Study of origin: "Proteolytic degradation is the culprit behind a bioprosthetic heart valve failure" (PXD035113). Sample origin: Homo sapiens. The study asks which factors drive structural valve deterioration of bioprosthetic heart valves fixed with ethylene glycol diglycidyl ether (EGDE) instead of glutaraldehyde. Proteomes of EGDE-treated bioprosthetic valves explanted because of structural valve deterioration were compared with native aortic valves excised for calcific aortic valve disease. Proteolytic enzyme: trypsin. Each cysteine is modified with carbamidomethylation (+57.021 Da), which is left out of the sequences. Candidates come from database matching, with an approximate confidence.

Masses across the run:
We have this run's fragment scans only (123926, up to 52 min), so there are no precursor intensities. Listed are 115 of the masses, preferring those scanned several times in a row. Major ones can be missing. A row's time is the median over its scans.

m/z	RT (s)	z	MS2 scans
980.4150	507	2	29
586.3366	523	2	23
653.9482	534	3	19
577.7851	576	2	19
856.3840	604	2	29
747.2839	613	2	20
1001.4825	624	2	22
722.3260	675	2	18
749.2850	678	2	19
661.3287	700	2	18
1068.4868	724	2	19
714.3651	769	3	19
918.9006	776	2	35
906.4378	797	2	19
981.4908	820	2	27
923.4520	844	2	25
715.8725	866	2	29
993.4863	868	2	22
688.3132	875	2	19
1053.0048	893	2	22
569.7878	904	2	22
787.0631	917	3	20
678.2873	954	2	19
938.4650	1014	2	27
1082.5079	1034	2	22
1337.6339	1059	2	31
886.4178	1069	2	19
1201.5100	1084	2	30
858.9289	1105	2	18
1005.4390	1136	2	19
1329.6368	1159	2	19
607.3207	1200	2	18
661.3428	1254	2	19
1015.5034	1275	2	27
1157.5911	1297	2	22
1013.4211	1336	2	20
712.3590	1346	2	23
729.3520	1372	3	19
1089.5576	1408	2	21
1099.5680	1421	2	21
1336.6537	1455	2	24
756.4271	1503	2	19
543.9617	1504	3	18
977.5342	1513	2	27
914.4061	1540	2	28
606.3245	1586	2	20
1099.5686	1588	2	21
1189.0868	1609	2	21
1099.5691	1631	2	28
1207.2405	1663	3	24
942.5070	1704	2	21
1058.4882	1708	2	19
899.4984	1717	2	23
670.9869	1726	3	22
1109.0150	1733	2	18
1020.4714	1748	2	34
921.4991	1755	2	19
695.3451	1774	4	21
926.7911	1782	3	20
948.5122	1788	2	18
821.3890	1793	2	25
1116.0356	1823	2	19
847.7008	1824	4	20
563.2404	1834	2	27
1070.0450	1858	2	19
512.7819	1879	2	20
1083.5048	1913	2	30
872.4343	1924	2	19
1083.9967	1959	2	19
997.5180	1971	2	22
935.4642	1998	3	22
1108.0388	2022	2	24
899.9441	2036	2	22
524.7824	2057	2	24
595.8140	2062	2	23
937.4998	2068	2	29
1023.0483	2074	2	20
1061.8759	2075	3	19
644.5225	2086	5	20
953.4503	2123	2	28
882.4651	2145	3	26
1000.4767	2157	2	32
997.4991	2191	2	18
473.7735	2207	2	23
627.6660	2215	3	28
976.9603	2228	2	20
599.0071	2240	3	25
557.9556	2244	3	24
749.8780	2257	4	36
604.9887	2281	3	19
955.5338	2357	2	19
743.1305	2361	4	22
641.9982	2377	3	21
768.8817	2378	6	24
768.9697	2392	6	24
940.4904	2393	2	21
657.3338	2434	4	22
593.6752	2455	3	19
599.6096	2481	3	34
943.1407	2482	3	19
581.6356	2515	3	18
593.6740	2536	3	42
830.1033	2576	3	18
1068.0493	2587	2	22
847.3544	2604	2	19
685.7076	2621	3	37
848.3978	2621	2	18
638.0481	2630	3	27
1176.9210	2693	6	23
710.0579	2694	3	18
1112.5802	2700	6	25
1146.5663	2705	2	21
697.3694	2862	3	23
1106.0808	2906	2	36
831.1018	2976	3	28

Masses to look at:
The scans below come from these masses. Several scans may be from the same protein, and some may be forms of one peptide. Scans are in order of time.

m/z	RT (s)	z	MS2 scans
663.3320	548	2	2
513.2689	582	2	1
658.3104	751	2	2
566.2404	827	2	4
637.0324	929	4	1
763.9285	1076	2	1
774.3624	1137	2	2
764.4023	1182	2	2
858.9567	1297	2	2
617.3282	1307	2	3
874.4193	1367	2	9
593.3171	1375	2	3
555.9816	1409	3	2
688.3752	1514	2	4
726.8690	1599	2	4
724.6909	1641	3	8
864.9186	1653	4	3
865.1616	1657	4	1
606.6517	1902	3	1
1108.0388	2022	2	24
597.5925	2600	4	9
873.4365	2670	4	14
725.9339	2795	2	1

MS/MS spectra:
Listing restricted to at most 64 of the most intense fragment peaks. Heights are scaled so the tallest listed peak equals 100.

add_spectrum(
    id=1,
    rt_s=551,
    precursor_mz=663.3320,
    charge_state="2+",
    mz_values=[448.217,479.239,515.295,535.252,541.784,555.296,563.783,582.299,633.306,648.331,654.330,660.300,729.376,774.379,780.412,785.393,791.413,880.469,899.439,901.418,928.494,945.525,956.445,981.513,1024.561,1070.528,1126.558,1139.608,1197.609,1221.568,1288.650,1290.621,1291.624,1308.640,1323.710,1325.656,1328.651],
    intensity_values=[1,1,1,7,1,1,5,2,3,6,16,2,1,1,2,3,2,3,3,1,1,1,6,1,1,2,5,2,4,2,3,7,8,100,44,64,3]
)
Annotated peaks: 448.217 y4+, 535.252 y5+ +S, 648.331 y6+ +L, 785.393 y7+ +H, 899.439 y8+ +N, 956.445 y9+ +G, 1126.558 y11+ +GL, 563.783 y11++, 1197.609 y12+ +A, 791.413 b8+, 774.379 b8-NH3+, 654.330 precursor-H2O++, 1325.656 precursor+
Likeliest peptide: QAGLGNHLSGSER (0.99)
Source protein: Transforming growth factor-beta-induced protein ig-h3 (TGFBI, Q15582)

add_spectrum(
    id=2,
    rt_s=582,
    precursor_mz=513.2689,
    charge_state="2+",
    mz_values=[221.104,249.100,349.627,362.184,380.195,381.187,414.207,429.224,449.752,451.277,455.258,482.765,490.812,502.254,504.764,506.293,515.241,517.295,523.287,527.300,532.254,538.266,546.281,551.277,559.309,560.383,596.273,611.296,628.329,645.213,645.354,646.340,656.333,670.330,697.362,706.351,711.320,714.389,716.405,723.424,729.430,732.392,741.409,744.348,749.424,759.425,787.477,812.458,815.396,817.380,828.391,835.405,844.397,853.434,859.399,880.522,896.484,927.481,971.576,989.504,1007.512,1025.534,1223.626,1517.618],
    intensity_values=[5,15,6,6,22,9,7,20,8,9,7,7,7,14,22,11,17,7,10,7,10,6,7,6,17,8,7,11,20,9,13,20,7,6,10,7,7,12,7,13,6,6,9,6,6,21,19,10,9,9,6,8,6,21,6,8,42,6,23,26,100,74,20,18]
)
Annotated peaks: 517.295 y4+, 645.354 y5+ +Q, 732.392 y6+ +S, 381.187 b3+ +(carb)-HIS, 628.329 y5-NH3+, 714.389 y6-H2O+, 504.764 precursor-NH3++, 1025.534 precursor+
Likeliest peptide: (carb)-HISQLEQK (0.25); else something else (0.75)
Source protein: Centrosomal protein of 85 kDa (CEP85, Q6P2H3), if the peptide is right

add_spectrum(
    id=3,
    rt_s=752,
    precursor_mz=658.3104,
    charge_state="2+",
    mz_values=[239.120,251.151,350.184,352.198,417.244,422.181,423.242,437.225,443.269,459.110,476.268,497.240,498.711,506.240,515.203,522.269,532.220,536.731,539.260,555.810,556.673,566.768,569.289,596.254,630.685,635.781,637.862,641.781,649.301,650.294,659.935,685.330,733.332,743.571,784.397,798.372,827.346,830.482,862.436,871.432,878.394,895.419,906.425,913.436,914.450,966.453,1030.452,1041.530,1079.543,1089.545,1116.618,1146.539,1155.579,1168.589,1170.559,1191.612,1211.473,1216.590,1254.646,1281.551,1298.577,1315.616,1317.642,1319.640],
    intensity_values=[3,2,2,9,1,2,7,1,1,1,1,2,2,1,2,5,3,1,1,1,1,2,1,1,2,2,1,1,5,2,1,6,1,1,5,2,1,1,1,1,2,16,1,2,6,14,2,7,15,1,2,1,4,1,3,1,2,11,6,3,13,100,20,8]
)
Annotated peaks: 522.269 y4+, 685.330 y5+ +Y, 784.397 y6+ +V, 913.436 y7+ +E, 1041.530 y8+ +K, 1155.579 y9+ +N, 532.220 b4+, 895.419 y7-H2O+, 569.289 y9-H2O++, 649.301 precursor-H2O++, 1315.616 precursor+
Likeliest peptide: CNKEVYFAER (0.99)
Source protein: Cysteine-rich protein 1 (CRIP1, P50238)

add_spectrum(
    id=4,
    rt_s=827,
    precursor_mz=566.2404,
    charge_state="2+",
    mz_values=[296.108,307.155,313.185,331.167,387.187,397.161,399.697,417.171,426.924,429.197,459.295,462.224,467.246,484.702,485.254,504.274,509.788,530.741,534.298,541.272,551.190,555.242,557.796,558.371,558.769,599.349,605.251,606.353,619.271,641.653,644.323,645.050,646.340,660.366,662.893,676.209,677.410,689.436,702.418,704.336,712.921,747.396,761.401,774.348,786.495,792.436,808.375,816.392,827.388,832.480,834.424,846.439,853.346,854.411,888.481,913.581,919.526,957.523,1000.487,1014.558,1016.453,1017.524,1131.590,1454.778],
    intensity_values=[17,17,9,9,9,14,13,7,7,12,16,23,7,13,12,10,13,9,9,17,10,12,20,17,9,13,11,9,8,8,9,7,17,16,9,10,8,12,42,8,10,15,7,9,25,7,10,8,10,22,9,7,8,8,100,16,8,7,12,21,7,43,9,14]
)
Annotated peaks: 808.375 y6+, 484.702 y7++ +C, 296.108 a2+
Likeliest peptide: YCNLM(ox)MQR (0.50); else YCNLMM(ox)QR (0.40)
Source protein: Ribonuclease 4 (RNASE4, P34096)
Likely co-fragmented peptide: IEGEGSVLQAK (2+, m/z 565.81): 429.197 b4+, 459.295 y4+, 702.418 y7+, 888.481 y9+, 1017.524 y10+

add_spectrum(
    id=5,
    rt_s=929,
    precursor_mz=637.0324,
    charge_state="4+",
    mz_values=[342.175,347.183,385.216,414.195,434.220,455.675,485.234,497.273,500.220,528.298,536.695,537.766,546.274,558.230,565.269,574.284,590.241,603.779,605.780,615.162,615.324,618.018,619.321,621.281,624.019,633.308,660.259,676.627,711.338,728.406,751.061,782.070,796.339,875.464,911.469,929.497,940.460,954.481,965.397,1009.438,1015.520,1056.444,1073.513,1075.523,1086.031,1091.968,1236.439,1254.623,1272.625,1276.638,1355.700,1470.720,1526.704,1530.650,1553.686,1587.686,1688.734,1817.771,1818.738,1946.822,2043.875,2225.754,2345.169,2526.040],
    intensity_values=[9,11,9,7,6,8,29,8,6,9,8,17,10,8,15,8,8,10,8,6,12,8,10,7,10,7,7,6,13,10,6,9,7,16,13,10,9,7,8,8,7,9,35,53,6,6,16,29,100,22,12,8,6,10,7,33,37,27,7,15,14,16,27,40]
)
Annotated peaks: 434.220 y3+ +MQR, 565.269 y4+ +M, 1530.650 y12+, 1587.686 y13+ +G, 1688.734 y14+ +T, 1817.771 y15+ +E, 1946.822 y16+ +E, 2043.875 y17+ +P, 1056.444 b18++, 965.397 y16-NH3++, 347.183 b3-H2O+, 485.234 b4-NH3+
Likeliest peptide: QHVHPEETGGSDRYCNLMMQR (0.90)
Source protein: Ribonuclease 4 (RNASE4, P34096)

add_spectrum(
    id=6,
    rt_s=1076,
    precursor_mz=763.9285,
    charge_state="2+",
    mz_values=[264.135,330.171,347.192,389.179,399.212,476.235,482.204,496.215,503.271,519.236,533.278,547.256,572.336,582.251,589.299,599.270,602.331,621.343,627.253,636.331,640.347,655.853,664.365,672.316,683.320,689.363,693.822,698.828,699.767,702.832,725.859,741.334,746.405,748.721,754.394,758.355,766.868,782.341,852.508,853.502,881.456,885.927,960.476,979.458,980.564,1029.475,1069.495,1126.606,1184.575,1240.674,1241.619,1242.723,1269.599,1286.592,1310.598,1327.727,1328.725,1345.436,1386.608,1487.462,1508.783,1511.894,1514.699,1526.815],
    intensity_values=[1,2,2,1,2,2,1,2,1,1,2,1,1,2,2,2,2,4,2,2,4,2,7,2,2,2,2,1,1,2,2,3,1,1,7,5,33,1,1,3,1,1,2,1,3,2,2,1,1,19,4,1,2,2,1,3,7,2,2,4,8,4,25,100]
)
Annotated peaks: 399.212 y3+ +HSR, 640.347 y5+ +LQ, 852.508 y7+ +LV, 980.564 y8+ +Q, 1240.674 y10+ +PY, 1327.727 y11+ +S, 664.365 y11++, 1126.606 y9-NH3+, 655.853 y11-NH3++
Likeliest peptide: AKSPYQLVLQHSR (0.65); else something else (0.35)
Source protein: Transforming growth factor-beta-induced protein ig-h3 (TGFBI, Q15582), if the peptide is right

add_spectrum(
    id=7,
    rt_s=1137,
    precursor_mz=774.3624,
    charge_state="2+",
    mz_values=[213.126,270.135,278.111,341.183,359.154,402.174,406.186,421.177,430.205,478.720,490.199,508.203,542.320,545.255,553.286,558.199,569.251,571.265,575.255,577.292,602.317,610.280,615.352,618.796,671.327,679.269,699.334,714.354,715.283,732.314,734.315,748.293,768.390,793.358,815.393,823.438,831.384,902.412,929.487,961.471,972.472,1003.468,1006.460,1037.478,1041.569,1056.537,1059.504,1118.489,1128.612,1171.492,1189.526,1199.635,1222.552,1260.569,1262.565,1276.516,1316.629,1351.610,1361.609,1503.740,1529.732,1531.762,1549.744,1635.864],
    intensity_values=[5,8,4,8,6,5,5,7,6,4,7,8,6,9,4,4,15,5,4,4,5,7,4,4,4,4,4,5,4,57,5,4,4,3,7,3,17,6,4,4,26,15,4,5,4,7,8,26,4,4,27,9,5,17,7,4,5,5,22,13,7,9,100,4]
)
Annotated peaks: 406.186 y3+ +CAR, 569.251 y4+ +Y, 732.314 y5+ +Y, 831.384 y6+ +V, 902.412 y7+ +A, 1003.468 y8+ +T, 1118.489 y9+ +D, 1189.526 y10+ +A, 1260.569 y11+ +A, 1361.609 y12+ +T, 545.255 b6+, 715.283 y5-NH3+, 341.183 b4-H2O+, 699.334 b8-H2O+, 961.471 b10-H2O+, 359.154 internal TAAD, 558.199 internal YYCA
Likeliest peptide: SVTAADTAVYYCAR (0.99)
Source protein: Immunoglobulin heavy variable 4-39 (IGHV4-39, P01824) (or a close relative)

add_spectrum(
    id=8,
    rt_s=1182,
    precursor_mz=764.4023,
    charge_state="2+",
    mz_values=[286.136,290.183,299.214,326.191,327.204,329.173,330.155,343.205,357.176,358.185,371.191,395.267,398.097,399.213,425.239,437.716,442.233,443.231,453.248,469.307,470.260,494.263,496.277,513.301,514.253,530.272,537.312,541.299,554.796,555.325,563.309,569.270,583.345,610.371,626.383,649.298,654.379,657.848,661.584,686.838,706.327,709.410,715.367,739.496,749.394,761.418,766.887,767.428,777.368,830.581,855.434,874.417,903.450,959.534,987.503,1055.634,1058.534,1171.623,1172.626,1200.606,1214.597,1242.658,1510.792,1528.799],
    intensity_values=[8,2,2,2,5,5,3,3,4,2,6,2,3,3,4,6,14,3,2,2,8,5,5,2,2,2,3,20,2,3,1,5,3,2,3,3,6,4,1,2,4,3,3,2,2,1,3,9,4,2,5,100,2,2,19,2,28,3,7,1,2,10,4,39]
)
Annotated peaks: 569.270 y5+, 706.327 y6+ +H, 777.368 y7+ +A, 874.417 y8+ +P, 437.716 y8++, 987.503 y9+ +L, 494.263 y9++, 1058.534 y10+ +A, 1171.623 y11+ +L, 1242.658 y12+ +A, 286.136 b3+ +VDA, 357.176 b4+ +A, 470.260 b5+ +L, 541.299 b6+ +A, 654.379 b7+ +L, 959.534 b10+ +PAH, 513.301 a6+, 626.383 a7+, 327.204 internal AALA, 371.191 internal DAAL, 395.267 internal LALP
Likeliest peptide: VDAALALPAHSYSGR (0.99)
Source protein: Vitronectin (VTN, P04004)

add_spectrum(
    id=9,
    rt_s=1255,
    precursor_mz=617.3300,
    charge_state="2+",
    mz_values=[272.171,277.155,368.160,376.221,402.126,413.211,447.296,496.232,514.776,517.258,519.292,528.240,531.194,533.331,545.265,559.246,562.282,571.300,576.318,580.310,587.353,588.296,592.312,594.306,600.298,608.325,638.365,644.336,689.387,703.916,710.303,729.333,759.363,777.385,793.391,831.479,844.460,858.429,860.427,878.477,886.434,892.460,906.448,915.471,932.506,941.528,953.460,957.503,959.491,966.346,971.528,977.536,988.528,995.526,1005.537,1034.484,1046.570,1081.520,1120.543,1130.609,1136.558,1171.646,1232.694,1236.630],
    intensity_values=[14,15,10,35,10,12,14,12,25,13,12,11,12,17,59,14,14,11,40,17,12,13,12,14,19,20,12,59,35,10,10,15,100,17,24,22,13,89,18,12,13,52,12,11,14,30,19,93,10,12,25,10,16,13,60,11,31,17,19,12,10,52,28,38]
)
Annotated peaks: 272.171 y2+ +PR, 545.265 y5+ +GSE, 644.336 y6+ +V, 759.363 y7+ +D, 858.429 y8+ +V, 957.503 y9+ +V, 277.155 b2+ +IY, 376.221 b3+ +V, 689.387 b6+ +VDV, 528.240 y5-NH3+, 608.325 precursor-H2O++
Likeliest peptide: IYVVDVGSEPR (0.99)
Source protein: Methanethiol oxidase (SELENBP1, Q13228)
Likely co-fragmented peptide: VMLVNSMNTVK (2+, m/z 618.33): 592.312 y5+, 793.391 y7+, 892.460 y8+, 1005.537 y9+

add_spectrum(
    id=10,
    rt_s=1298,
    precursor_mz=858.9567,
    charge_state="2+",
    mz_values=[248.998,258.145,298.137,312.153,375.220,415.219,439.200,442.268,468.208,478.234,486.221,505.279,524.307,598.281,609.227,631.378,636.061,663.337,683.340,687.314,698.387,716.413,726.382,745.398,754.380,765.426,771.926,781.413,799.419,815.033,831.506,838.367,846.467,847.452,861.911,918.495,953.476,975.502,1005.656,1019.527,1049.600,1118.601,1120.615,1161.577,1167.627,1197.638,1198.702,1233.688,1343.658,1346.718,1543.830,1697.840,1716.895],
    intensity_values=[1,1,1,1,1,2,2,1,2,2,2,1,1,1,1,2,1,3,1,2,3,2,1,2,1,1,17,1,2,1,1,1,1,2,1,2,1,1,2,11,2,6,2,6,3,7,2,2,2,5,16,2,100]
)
Annotated peaks: 375.220 y3+ +VEK, 631.378 y5+ +QK, 847.452 y7+ +TD, 918.495 y8+ +A, 1019.527 y9+ +T, 1118.601 y10+ +V, 1346.718 y12+ +DL, 771.926 y14++ +PV, 486.221 b5+, 799.419 b8+ +LVT, 258.145 y2-H2O+, 468.208 b5-H2O+, 781.413 b8-H2O+, 953.476 b10-H2O+, 663.337 b13-NH3++, 1716.895 precursor+, 312.153 internal PVD, 524.307 internal PVDLV
Likeliest peptide: SSPVDLVTATDQKVEK (0.99)
Source protein: Inositol monophosphatase 1 (IMPA1, P29218)

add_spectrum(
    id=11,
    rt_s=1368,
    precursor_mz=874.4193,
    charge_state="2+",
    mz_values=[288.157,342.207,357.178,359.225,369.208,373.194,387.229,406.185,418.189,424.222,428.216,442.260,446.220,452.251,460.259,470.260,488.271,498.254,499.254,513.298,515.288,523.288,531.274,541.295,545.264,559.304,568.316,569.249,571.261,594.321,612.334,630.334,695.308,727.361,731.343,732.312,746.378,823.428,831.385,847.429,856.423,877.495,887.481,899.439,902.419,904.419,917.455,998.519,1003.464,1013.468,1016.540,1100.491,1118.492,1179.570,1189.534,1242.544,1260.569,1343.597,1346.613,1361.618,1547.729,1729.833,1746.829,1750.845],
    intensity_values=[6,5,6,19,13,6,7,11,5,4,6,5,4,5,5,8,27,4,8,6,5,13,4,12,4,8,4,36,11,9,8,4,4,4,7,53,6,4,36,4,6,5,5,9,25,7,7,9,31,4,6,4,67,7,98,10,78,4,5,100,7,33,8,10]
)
Compared with scan 7, this peptide measures about 200.11 Da heavier. The peaks in common include that scan's y5+, y6+, y7+, y8+, y9+, y10+, y11+ and y12+.
Annotated peaks: 406.185 y3+ +CAR, 569.249 y4+ +Y, 732.312 y5+ +Y, 831.385 y6+ +V, 902.419 y7+ +A, 1003.464 y8+ +T, 1118.492 y9+ +D, 1189.534 y10+ +A, 1260.569 y11+ +A, 1361.618 y12+ +T, 1547.729 y14+ +SV, 288.157 b3+ +LSS, 387.229 b4+ +V, 488.271 b5+ +T, 559.304 b6+ +A, 630.334 b7+ +A, 917.455 b10+ +DTA, 1016.540 b11+ +V, 1179.570 b12+ +Y, 1100.491 y9-H2O+, 1242.544 y11-H2O+, 1343.597 y12-H2O+, 369.208 b4-H2O+, 470.260 b5-H2O+, 541.295 b6-H2O+, 612.334 b7-H2O+, 727.361 b8-H2O+, 899.439 b10-H2O+, 998.519 b11-H2O+
Likeliest peptide: LSSVTAADTAVYYCAR (0.99)
Source protein: Immunoglobulin heavy variable 4-39 (IGHV4-39, P01824) (or a close relative)

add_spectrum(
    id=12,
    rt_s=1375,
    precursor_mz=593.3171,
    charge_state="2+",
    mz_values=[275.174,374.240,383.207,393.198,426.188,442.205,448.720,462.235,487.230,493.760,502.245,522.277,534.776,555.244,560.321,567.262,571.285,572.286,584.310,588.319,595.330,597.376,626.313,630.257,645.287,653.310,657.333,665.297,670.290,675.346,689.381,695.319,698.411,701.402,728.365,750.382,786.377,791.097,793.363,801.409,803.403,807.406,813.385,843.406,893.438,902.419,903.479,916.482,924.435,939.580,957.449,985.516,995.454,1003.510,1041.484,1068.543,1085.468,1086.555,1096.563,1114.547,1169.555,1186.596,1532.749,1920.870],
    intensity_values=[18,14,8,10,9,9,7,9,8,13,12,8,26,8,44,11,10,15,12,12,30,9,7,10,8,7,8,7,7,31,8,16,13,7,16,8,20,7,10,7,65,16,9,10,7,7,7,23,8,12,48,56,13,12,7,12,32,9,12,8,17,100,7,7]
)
Annotated peaks: 275.174 y2+ +QK, 374.240 y3+ +V, 560.321 y4+ +W, 675.346 y5+ +D, 803.403 y6+ +Q, 916.482 y7+ +I, 985.516 y8+ +S(-h2o), 1086.555 y9+ +T, 626.313 b6+, 657.333 y5-H2O+, 786.377 y6-NH3+, 393.198 y6-H2O++, 1068.543 y9-H2O+, 534.776 y9-H2O++, 893.438 b8-H2O+, 584.310 precursor-H2O++
Likeliest peptide: VTS(-h2o)IQDWVQK (0.70); else VT(-h2o)SIQDWVQK (0.20)
Source protein: Haptoglobin (HP, P00738)

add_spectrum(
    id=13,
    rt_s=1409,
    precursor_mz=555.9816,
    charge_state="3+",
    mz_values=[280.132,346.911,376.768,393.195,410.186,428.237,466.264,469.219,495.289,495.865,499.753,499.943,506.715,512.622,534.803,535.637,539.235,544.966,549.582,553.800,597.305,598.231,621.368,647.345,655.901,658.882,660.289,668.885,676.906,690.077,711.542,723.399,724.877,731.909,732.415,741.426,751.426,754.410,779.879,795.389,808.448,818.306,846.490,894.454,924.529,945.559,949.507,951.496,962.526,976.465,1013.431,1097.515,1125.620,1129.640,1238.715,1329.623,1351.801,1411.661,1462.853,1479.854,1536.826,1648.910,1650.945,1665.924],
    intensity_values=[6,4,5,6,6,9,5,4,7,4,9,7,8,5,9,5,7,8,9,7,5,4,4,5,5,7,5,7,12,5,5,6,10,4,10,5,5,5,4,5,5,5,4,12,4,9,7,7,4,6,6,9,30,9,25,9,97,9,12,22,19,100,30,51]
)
Annotated peaks: 1125.620 y9+, 1238.715 y10+ +L, 1351.801 y11+ +L, 1479.854 y12+ +Q, 428.237 b3+ +WQL, 466.264 b7++, 1462.853 y12-NH3+, 731.909 y12-NH3++
Likeliest peptide: WQLLHRPQVGYIR (0.90)
Source protein: Thrombospondin-3 (THBS3, P49746)

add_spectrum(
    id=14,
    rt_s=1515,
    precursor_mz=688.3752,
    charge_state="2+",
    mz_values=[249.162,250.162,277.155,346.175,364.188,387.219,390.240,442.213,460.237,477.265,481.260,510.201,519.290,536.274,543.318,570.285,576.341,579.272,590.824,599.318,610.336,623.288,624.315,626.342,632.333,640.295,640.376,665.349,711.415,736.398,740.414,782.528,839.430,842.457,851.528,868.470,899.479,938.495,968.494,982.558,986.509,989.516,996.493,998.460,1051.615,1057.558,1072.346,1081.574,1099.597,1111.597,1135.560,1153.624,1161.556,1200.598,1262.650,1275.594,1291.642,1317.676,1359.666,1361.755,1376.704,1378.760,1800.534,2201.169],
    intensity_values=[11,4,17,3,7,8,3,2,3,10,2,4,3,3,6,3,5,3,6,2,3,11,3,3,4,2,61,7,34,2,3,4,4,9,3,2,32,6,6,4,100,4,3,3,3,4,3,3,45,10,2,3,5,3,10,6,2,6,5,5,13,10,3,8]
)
Annotated peaks: 387.219 y4+, 543.318 y5+ +R, 640.376 y6+ +P, 711.415 y7+ +A, 842.457 y8+ +M, 899.479 y9+ +G, 986.509 y10+ +S, 1099.597 y11+ +I, 1262.650 y12+ +Y, 277.155 b2+ +IY, 390.240 b3+ +I, 477.265 b4+ +S, 989.516 b9+, 968.494 y10-H2O+, 1081.574 y11-H2O+, 249.162 a2+, 346.175 internal YIS-H2O, 364.188 internal YIS
Likeliest peptide: IYISGMAPRPSLA (0.99)
Source protein: Vitronectin (VTN, P04004)

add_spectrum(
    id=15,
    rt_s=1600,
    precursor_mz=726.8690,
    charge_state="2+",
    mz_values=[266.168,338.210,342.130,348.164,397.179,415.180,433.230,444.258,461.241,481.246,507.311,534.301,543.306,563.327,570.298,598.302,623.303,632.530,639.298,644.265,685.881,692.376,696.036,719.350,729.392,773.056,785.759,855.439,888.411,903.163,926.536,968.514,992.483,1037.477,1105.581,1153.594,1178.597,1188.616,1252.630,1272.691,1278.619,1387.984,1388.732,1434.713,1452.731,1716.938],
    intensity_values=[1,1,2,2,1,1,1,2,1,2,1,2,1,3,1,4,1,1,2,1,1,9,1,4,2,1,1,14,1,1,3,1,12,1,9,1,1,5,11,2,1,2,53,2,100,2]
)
Annotated peaks: 563.327 y4+, 692.376 y5+ +E, 855.439 y6+ +Y, 992.483 y7+ +H, 1105.581 y8+ +L, 1252.630 y9+ +M(ox), 348.164 b3+ +SLM(ox), 461.241 b4+ +L, 598.302 b5+ +H, 1037.477 b8+ +YEF, 1278.619 b10+ +LQ, 1188.616 y9-CH4SO+, 534.301 b5-CH4SO+, 1452.731 precursor+
Likeliest peptide: SLM(ox)LHYEFLQR (0.99)
Source protein: Complement component C8 beta chain (C8B, P07358)

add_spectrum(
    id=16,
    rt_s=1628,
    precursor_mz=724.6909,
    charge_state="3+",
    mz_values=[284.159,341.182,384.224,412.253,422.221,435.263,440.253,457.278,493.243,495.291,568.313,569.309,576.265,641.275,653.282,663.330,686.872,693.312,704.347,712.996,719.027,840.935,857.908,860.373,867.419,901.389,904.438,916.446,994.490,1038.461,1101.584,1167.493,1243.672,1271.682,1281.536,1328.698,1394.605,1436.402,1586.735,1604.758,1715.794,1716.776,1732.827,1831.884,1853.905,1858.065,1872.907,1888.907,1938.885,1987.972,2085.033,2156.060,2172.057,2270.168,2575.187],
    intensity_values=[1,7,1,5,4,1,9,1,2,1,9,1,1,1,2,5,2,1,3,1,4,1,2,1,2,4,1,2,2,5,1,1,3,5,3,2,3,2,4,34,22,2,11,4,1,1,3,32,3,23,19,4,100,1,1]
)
Annotated peaks: 493.243 y5+, 653.282 y6+ +C, 901.389 y8+ +TF, 1038.461 y9+ +H, 1167.493 y10+ +E, 1281.536 y11+ +N, 641.275 y11++, 1394.605 y12+ +L, 1604.758 y14+ +PI, 1732.827 y15+ +Q, 1831.884 y16+ +V, 916.446 y16++, 1888.907 y17+ +G, 1987.972 y18+ +V, 994.490 y18++, 663.330 y18+++, 2085.033 y19+ +P, 284.159 b3+ +SPV, 341.182 b4+ +G, 440.253 b5+ +V, 568.313 b6+ +Q, 1271.682 b12+, 686.872 b13++ +T, 904.438 b17++, 1938.885 b18+ +M, 1586.735 y14-H2O+, 1715.794 y15-NH3+, 857.908 y15-H2O++, 867.419 b16-NH3++, 412.253 a5+, 1243.672 a12+, 719.027 precursor-NH3+++, 2172.057 precursor+, 384.224 internal VGVQ
Likeliest peptide: SPVGVQPILNEHTFCAGMSK (0.99)
Source protein: Haptoglobin (HP, P00738)

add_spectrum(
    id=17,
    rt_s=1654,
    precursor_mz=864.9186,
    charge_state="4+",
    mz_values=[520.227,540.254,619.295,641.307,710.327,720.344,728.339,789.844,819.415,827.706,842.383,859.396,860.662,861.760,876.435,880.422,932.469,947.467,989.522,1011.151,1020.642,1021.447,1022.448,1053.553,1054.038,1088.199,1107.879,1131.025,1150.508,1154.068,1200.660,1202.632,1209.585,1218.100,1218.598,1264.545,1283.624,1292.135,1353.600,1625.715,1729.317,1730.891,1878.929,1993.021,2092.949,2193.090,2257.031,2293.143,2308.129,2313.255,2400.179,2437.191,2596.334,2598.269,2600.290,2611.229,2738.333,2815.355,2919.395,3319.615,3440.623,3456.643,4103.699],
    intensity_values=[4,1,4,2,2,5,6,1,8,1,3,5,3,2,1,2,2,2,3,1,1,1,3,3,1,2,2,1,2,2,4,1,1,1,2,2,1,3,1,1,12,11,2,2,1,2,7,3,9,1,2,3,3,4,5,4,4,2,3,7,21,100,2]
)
Annotated peaks: 520.227 y4+, 619.295 y5+ +V, 720.344 y6+ +T, 819.415 y7+ +V, 989.522 y9+ +GI, 1878.929 y16+, 1053.553 y18++ +NI, 2193.090 y19+ +S, 1154.068 y20++ +N, 1218.100 y21++ +Q, 2598.269 y22+ +Y, 1088.199 y28+++, 3319.615 y29+ +G, 540.254 b5+, 641.307 b6+ +T, 728.339 b7+ +S, 859.396 b8+ +M, 1022.448 b9+ +Y, 1150.508 b10+ +Q, 1264.545 b11+ +N, 789.844 b14++ +SNI, 2257.031 b19+, 842.383 b22+++ +PNG, 1209.585 y21-NH3++, 710.327 b7-H2O+, 2919.395 b26-H2O+, 860.662 precursor-NH3++++, 3456.643 precursor+, 1218.598 y21++ M+1
Likeliest peptide: HGMTLTSMYQNSNIQIHHYPNGIVTVNCAR (0.99)
Source protein: Transforming growth factor-beta-induced protein ig-h3 (TGFBI, Q15582)

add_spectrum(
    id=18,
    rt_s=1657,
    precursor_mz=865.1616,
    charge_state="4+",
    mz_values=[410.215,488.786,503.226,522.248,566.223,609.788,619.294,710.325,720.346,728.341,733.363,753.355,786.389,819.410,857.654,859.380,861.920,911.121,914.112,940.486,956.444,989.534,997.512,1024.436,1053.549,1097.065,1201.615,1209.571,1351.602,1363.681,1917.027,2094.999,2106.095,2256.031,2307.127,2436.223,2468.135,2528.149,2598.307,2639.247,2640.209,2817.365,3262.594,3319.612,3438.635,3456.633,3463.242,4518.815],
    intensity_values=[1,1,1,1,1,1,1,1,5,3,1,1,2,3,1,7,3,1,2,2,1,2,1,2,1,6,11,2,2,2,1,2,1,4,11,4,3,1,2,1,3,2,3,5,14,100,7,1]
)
Annotated peaks: 619.294 y5+, 720.346 y6+ +T, 819.410 y7+ +V, 410.215 y7++, 989.534 y9+ +GI, 1363.681 y12+ +YPN, 2106.095 y18+, 1053.549 y18++, 1097.065 y19++ +S, 2436.223 y21+ +QN(deam), 2817.365 y24+ +SMY, 728.341 b7+, 859.380 b8+ +M, 2094.999 b18+, 753.355 b19+++ +Y, 2639.247 b23+, 1209.571 y21-H2O++, 522.248 b5-H2O+, 710.325 b7-H2O+
Likeliest peptide: HGMTLTSMYQN(deam)SNIQIHHYPNGIVTVNCAR (0.30); else HGMTLTSMYQNSNIQIHHYPNGIVTVNCAR at M+1 (0.30); else HGMTLTSMYQNSNIQIHHYPN(deam)GIVTVNCAR (0.25); else HGMTLTSMYQ(deam)NSNIQIHHYPNGIVTVNCAR (0.05)
Source protein: Transforming growth factor-beta-induced protein ig-h3 (TGFBI, Q15582)

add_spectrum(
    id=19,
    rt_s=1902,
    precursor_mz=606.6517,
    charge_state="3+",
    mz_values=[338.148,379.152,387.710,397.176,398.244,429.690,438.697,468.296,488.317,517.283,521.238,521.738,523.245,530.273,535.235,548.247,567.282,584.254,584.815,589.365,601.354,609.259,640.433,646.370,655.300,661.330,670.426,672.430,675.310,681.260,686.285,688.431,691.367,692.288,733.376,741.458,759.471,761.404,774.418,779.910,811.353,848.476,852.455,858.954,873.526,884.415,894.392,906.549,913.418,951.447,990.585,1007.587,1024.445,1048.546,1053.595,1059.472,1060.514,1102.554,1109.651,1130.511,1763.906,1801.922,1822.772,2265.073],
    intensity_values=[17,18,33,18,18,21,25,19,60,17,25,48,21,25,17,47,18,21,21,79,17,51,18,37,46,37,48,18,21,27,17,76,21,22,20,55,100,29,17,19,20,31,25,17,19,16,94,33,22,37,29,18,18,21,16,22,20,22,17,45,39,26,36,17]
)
Annotated peaks: 488.317 y4+, 589.365 y5+ +T, 688.431 y6+ +V, 759.471 y7+ +A, 906.549 y8+ +F, 1007.587 y9+ +T, 811.353 b8+, 1059.472 b10+ +TF, 1130.511 b11+ +A, 670.426 y6-H2O+, 741.458 y7-H2O+, 609.259 b6-H2O+, 894.392 b9-H2O+
Likeliest peptide: QEPSQGT(-h2o)TTFAVTSILR (0.15); else QEPS(-h2o)QGTTTFAVTSILR (0.05); else QEPSQGTT(-h2o)TFAVTSILR (0.05); else QE(-h2o)PSQGTTTFAVTSILR (0.05); else something else (0.70)
Source protein: Immunoglobulin heavy constant alpha 1 (IGHA1, P01876), if the peptide is right

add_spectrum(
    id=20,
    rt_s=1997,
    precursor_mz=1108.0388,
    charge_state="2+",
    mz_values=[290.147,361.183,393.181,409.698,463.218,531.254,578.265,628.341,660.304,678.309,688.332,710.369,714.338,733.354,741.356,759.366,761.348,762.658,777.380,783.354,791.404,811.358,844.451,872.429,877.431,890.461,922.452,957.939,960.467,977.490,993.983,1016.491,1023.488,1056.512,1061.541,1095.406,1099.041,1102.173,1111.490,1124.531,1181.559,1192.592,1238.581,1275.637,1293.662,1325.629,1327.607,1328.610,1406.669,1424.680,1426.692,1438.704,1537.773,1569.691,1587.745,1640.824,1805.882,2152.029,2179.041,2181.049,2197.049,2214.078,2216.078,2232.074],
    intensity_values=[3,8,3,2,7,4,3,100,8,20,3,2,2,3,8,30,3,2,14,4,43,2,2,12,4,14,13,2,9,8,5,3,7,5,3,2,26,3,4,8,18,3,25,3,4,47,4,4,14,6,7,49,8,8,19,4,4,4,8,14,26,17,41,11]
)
Annotated peaks: 290.147 y2+ +DR, 361.183 y3+ +A, 628.341 y6+ +PGI, 791.404 y7+ +Y, 922.452 y8+ +M, 1023.488 y9+ +T, 1124.531 y10+ +T, 1181.559 y11+ +G, 1238.581 y12+ +G, 1325.629 y13+ +S, 1438.704 y14+ +L, 1537.773 y15+ +V, 993.983 y19++, 463.218 b4+, 678.309 b6+ +NT, 777.380 b7+ +V, 890.461 b8+ +L, 977.490 b9+ +S, 1192.592 b12+ +GGT, 1424.680 b14+ +TM, 1587.745 b15+ +Y, 1805.882 y18-H2O+, 660.304 b6-H2O+, 759.366 b7-H2O+, 960.467 b9-NH3+, 1016.491 b10-H2O+, 1275.637 b13-H2O+, 1406.669 b14-H2O+, 1099.041 precursor-H2O++
Likeliest peptide: DLYANTVLSGGTTMYPGIADR (0.99)
Source protein: Actin, cytoplasmic 2 (ACTG1, P63261) (or a close relative)

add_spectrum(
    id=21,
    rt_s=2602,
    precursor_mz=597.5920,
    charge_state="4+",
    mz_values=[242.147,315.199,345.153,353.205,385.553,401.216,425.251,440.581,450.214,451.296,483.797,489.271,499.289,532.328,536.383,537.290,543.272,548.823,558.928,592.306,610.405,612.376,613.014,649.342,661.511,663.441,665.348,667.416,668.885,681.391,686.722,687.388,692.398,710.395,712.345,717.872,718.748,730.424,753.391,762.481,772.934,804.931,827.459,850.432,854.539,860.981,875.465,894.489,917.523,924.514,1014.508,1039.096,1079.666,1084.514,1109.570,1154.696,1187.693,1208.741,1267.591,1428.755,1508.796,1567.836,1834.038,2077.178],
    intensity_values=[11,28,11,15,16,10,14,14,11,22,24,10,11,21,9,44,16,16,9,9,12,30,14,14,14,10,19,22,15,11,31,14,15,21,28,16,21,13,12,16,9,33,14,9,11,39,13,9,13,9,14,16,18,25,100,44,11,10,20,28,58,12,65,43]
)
Annotated peaks: 532.328 y4+, 875.465 y7+ +DLD, 1109.570 y9+ +PH, 668.885 y11++ +KV, 1508.796 y13+ +GD, 860.981 y15++ +LV, 1834.038 y16+ +L, 917.523 y16++, 692.398 y18+++ +QL, 667.416 b7+, 717.872 y12-NH3++, 762.481 b8-H2O+
Likeliest peptide: AGALQLLLVGDKVPHDLDMLLR (0.90)
Source protein: Phospholipid transfer protein (PLTP, P55058)

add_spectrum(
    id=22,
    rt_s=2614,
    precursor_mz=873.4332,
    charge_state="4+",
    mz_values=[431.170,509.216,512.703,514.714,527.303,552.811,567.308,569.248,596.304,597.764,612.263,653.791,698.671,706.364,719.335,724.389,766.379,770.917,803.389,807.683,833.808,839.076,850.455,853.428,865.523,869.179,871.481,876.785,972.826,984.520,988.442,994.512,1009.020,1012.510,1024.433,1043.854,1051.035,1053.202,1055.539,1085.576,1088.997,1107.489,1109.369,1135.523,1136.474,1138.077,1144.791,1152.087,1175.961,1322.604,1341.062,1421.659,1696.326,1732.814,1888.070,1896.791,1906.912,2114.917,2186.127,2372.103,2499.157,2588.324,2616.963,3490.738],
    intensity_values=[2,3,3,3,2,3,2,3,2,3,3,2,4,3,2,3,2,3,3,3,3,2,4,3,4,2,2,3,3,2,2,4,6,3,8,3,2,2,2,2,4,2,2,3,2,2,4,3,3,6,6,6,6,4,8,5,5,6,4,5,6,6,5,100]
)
Annotated peaks: none made
Likeliest peptide: no reliable match

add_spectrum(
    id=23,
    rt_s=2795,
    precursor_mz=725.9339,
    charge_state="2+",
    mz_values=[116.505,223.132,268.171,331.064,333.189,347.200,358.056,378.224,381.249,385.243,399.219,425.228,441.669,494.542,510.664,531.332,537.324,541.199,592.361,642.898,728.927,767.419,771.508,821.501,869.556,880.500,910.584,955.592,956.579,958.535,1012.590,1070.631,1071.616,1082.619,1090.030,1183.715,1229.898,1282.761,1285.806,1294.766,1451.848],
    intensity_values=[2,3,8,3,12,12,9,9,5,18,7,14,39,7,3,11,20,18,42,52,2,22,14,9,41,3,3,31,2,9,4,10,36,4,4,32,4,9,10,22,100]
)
Annotated peaks: 771.508 y6+, 955.592 y8+ +SP, 1070.631 y9+ +D, 1183.715 y10+ +I, 592.361 y10++, 1282.761 y11+ +V, 381.249 b4+
Likeliest peptide: PAVIDSPLKLELR (0.55); else something else (0.45)
Source protein: Phospholipid transfer protein (PLTP, P55058), if the peptide is right

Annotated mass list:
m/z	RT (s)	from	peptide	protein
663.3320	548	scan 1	QAGLGNHLSGSER	TGFBI
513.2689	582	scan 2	(carb)-HISQLEQK (only a guess)	CEP85, if the peptide is right
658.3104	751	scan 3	CNKEVYFAER	CRIP1
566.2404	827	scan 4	YCNLM(ox)MQR (site uncertain)	RNASE4
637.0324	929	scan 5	QHVHPEETGGSDRYCNLMMQR	RNASE4
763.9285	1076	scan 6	AKSPYQLVLQHSR (uncertain)	TGFBI, if the peptide is right
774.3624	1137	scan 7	SVTAADTAVYYCAR	IGHV4-39 (or a close relative)
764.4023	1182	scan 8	VDAALALPAHSYSGR	VTN
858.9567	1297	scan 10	SSPVDLVTATDQKVEK	IMPA1
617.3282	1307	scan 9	IYVVDVGSEPR	SELENBP1
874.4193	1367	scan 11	LSSVTAADTAVYYCAR	IGHV4-39 (or a close relative)
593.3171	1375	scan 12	VTS(-h2o)IQDWVQK (site uncertain)	HP
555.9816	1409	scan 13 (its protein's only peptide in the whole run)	WQLLHRPQVGYIR	THBS3 (rests on one peptide)
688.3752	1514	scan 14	IYISGMAPRPSLA	VTN
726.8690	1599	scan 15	SLM(ox)LHYEFLQR	C8B
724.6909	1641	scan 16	SPVGVQPILNEHTFCAGMSK	HP
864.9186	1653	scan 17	HGMTLTSMYQNSNIQIHHYPNGIVTVNCAR	TGFBI
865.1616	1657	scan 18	HGMTLTSMYQN(deam)SNIQIHHYPNGIVTVNCAR (modification uncertain)	TGFBI
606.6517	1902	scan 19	QEPSQGT(-h2o)TTFAVTSILR (only a guess)	IGHA1, if the peptide is right
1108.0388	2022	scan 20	DLYANTVLSGGTTMYPGIADR	ACTG1 (or a close relative)
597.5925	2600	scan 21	AGALQLLLVGDKVPHDLDMLLR	PLTP
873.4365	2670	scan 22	not assigned	-
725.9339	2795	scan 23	PAVIDSPLKLELR (uncertain)	PLTP, if the peptide is right

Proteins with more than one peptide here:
- Scans 1, 17 and 18: 2 peptides of Transforming growth factor-beta-induced protein ig-h3 (TGFBI, Q15582). These scans cover residues 187-216 and 397-409 of its 683 residues. Scan 6 may belong here too.
- Scans 4 and 5: 2 peptides of Ribonuclease 4 (RNASE4, P34096). These scans cover residues 39-59 of its 147 residues.
- Scans 7 and 11: 2 peptides of Immunoglobulin heavy variable 4-39 (IGHV4-39, P01824). These scans cover residues 110-125 of its 125 residues. Each could also come from a close relative.
- Scans 8 and 14: 2 peptides of Vitronectin (VTN, P04004). These scans cover residues 254-268 and 354-366 of its 478 residues.
- Scans 12 and 16: 2 peptides of Haptoglobin (HP, P00738). These scans cover residues 326-345 and 392-401 of its 406 residues.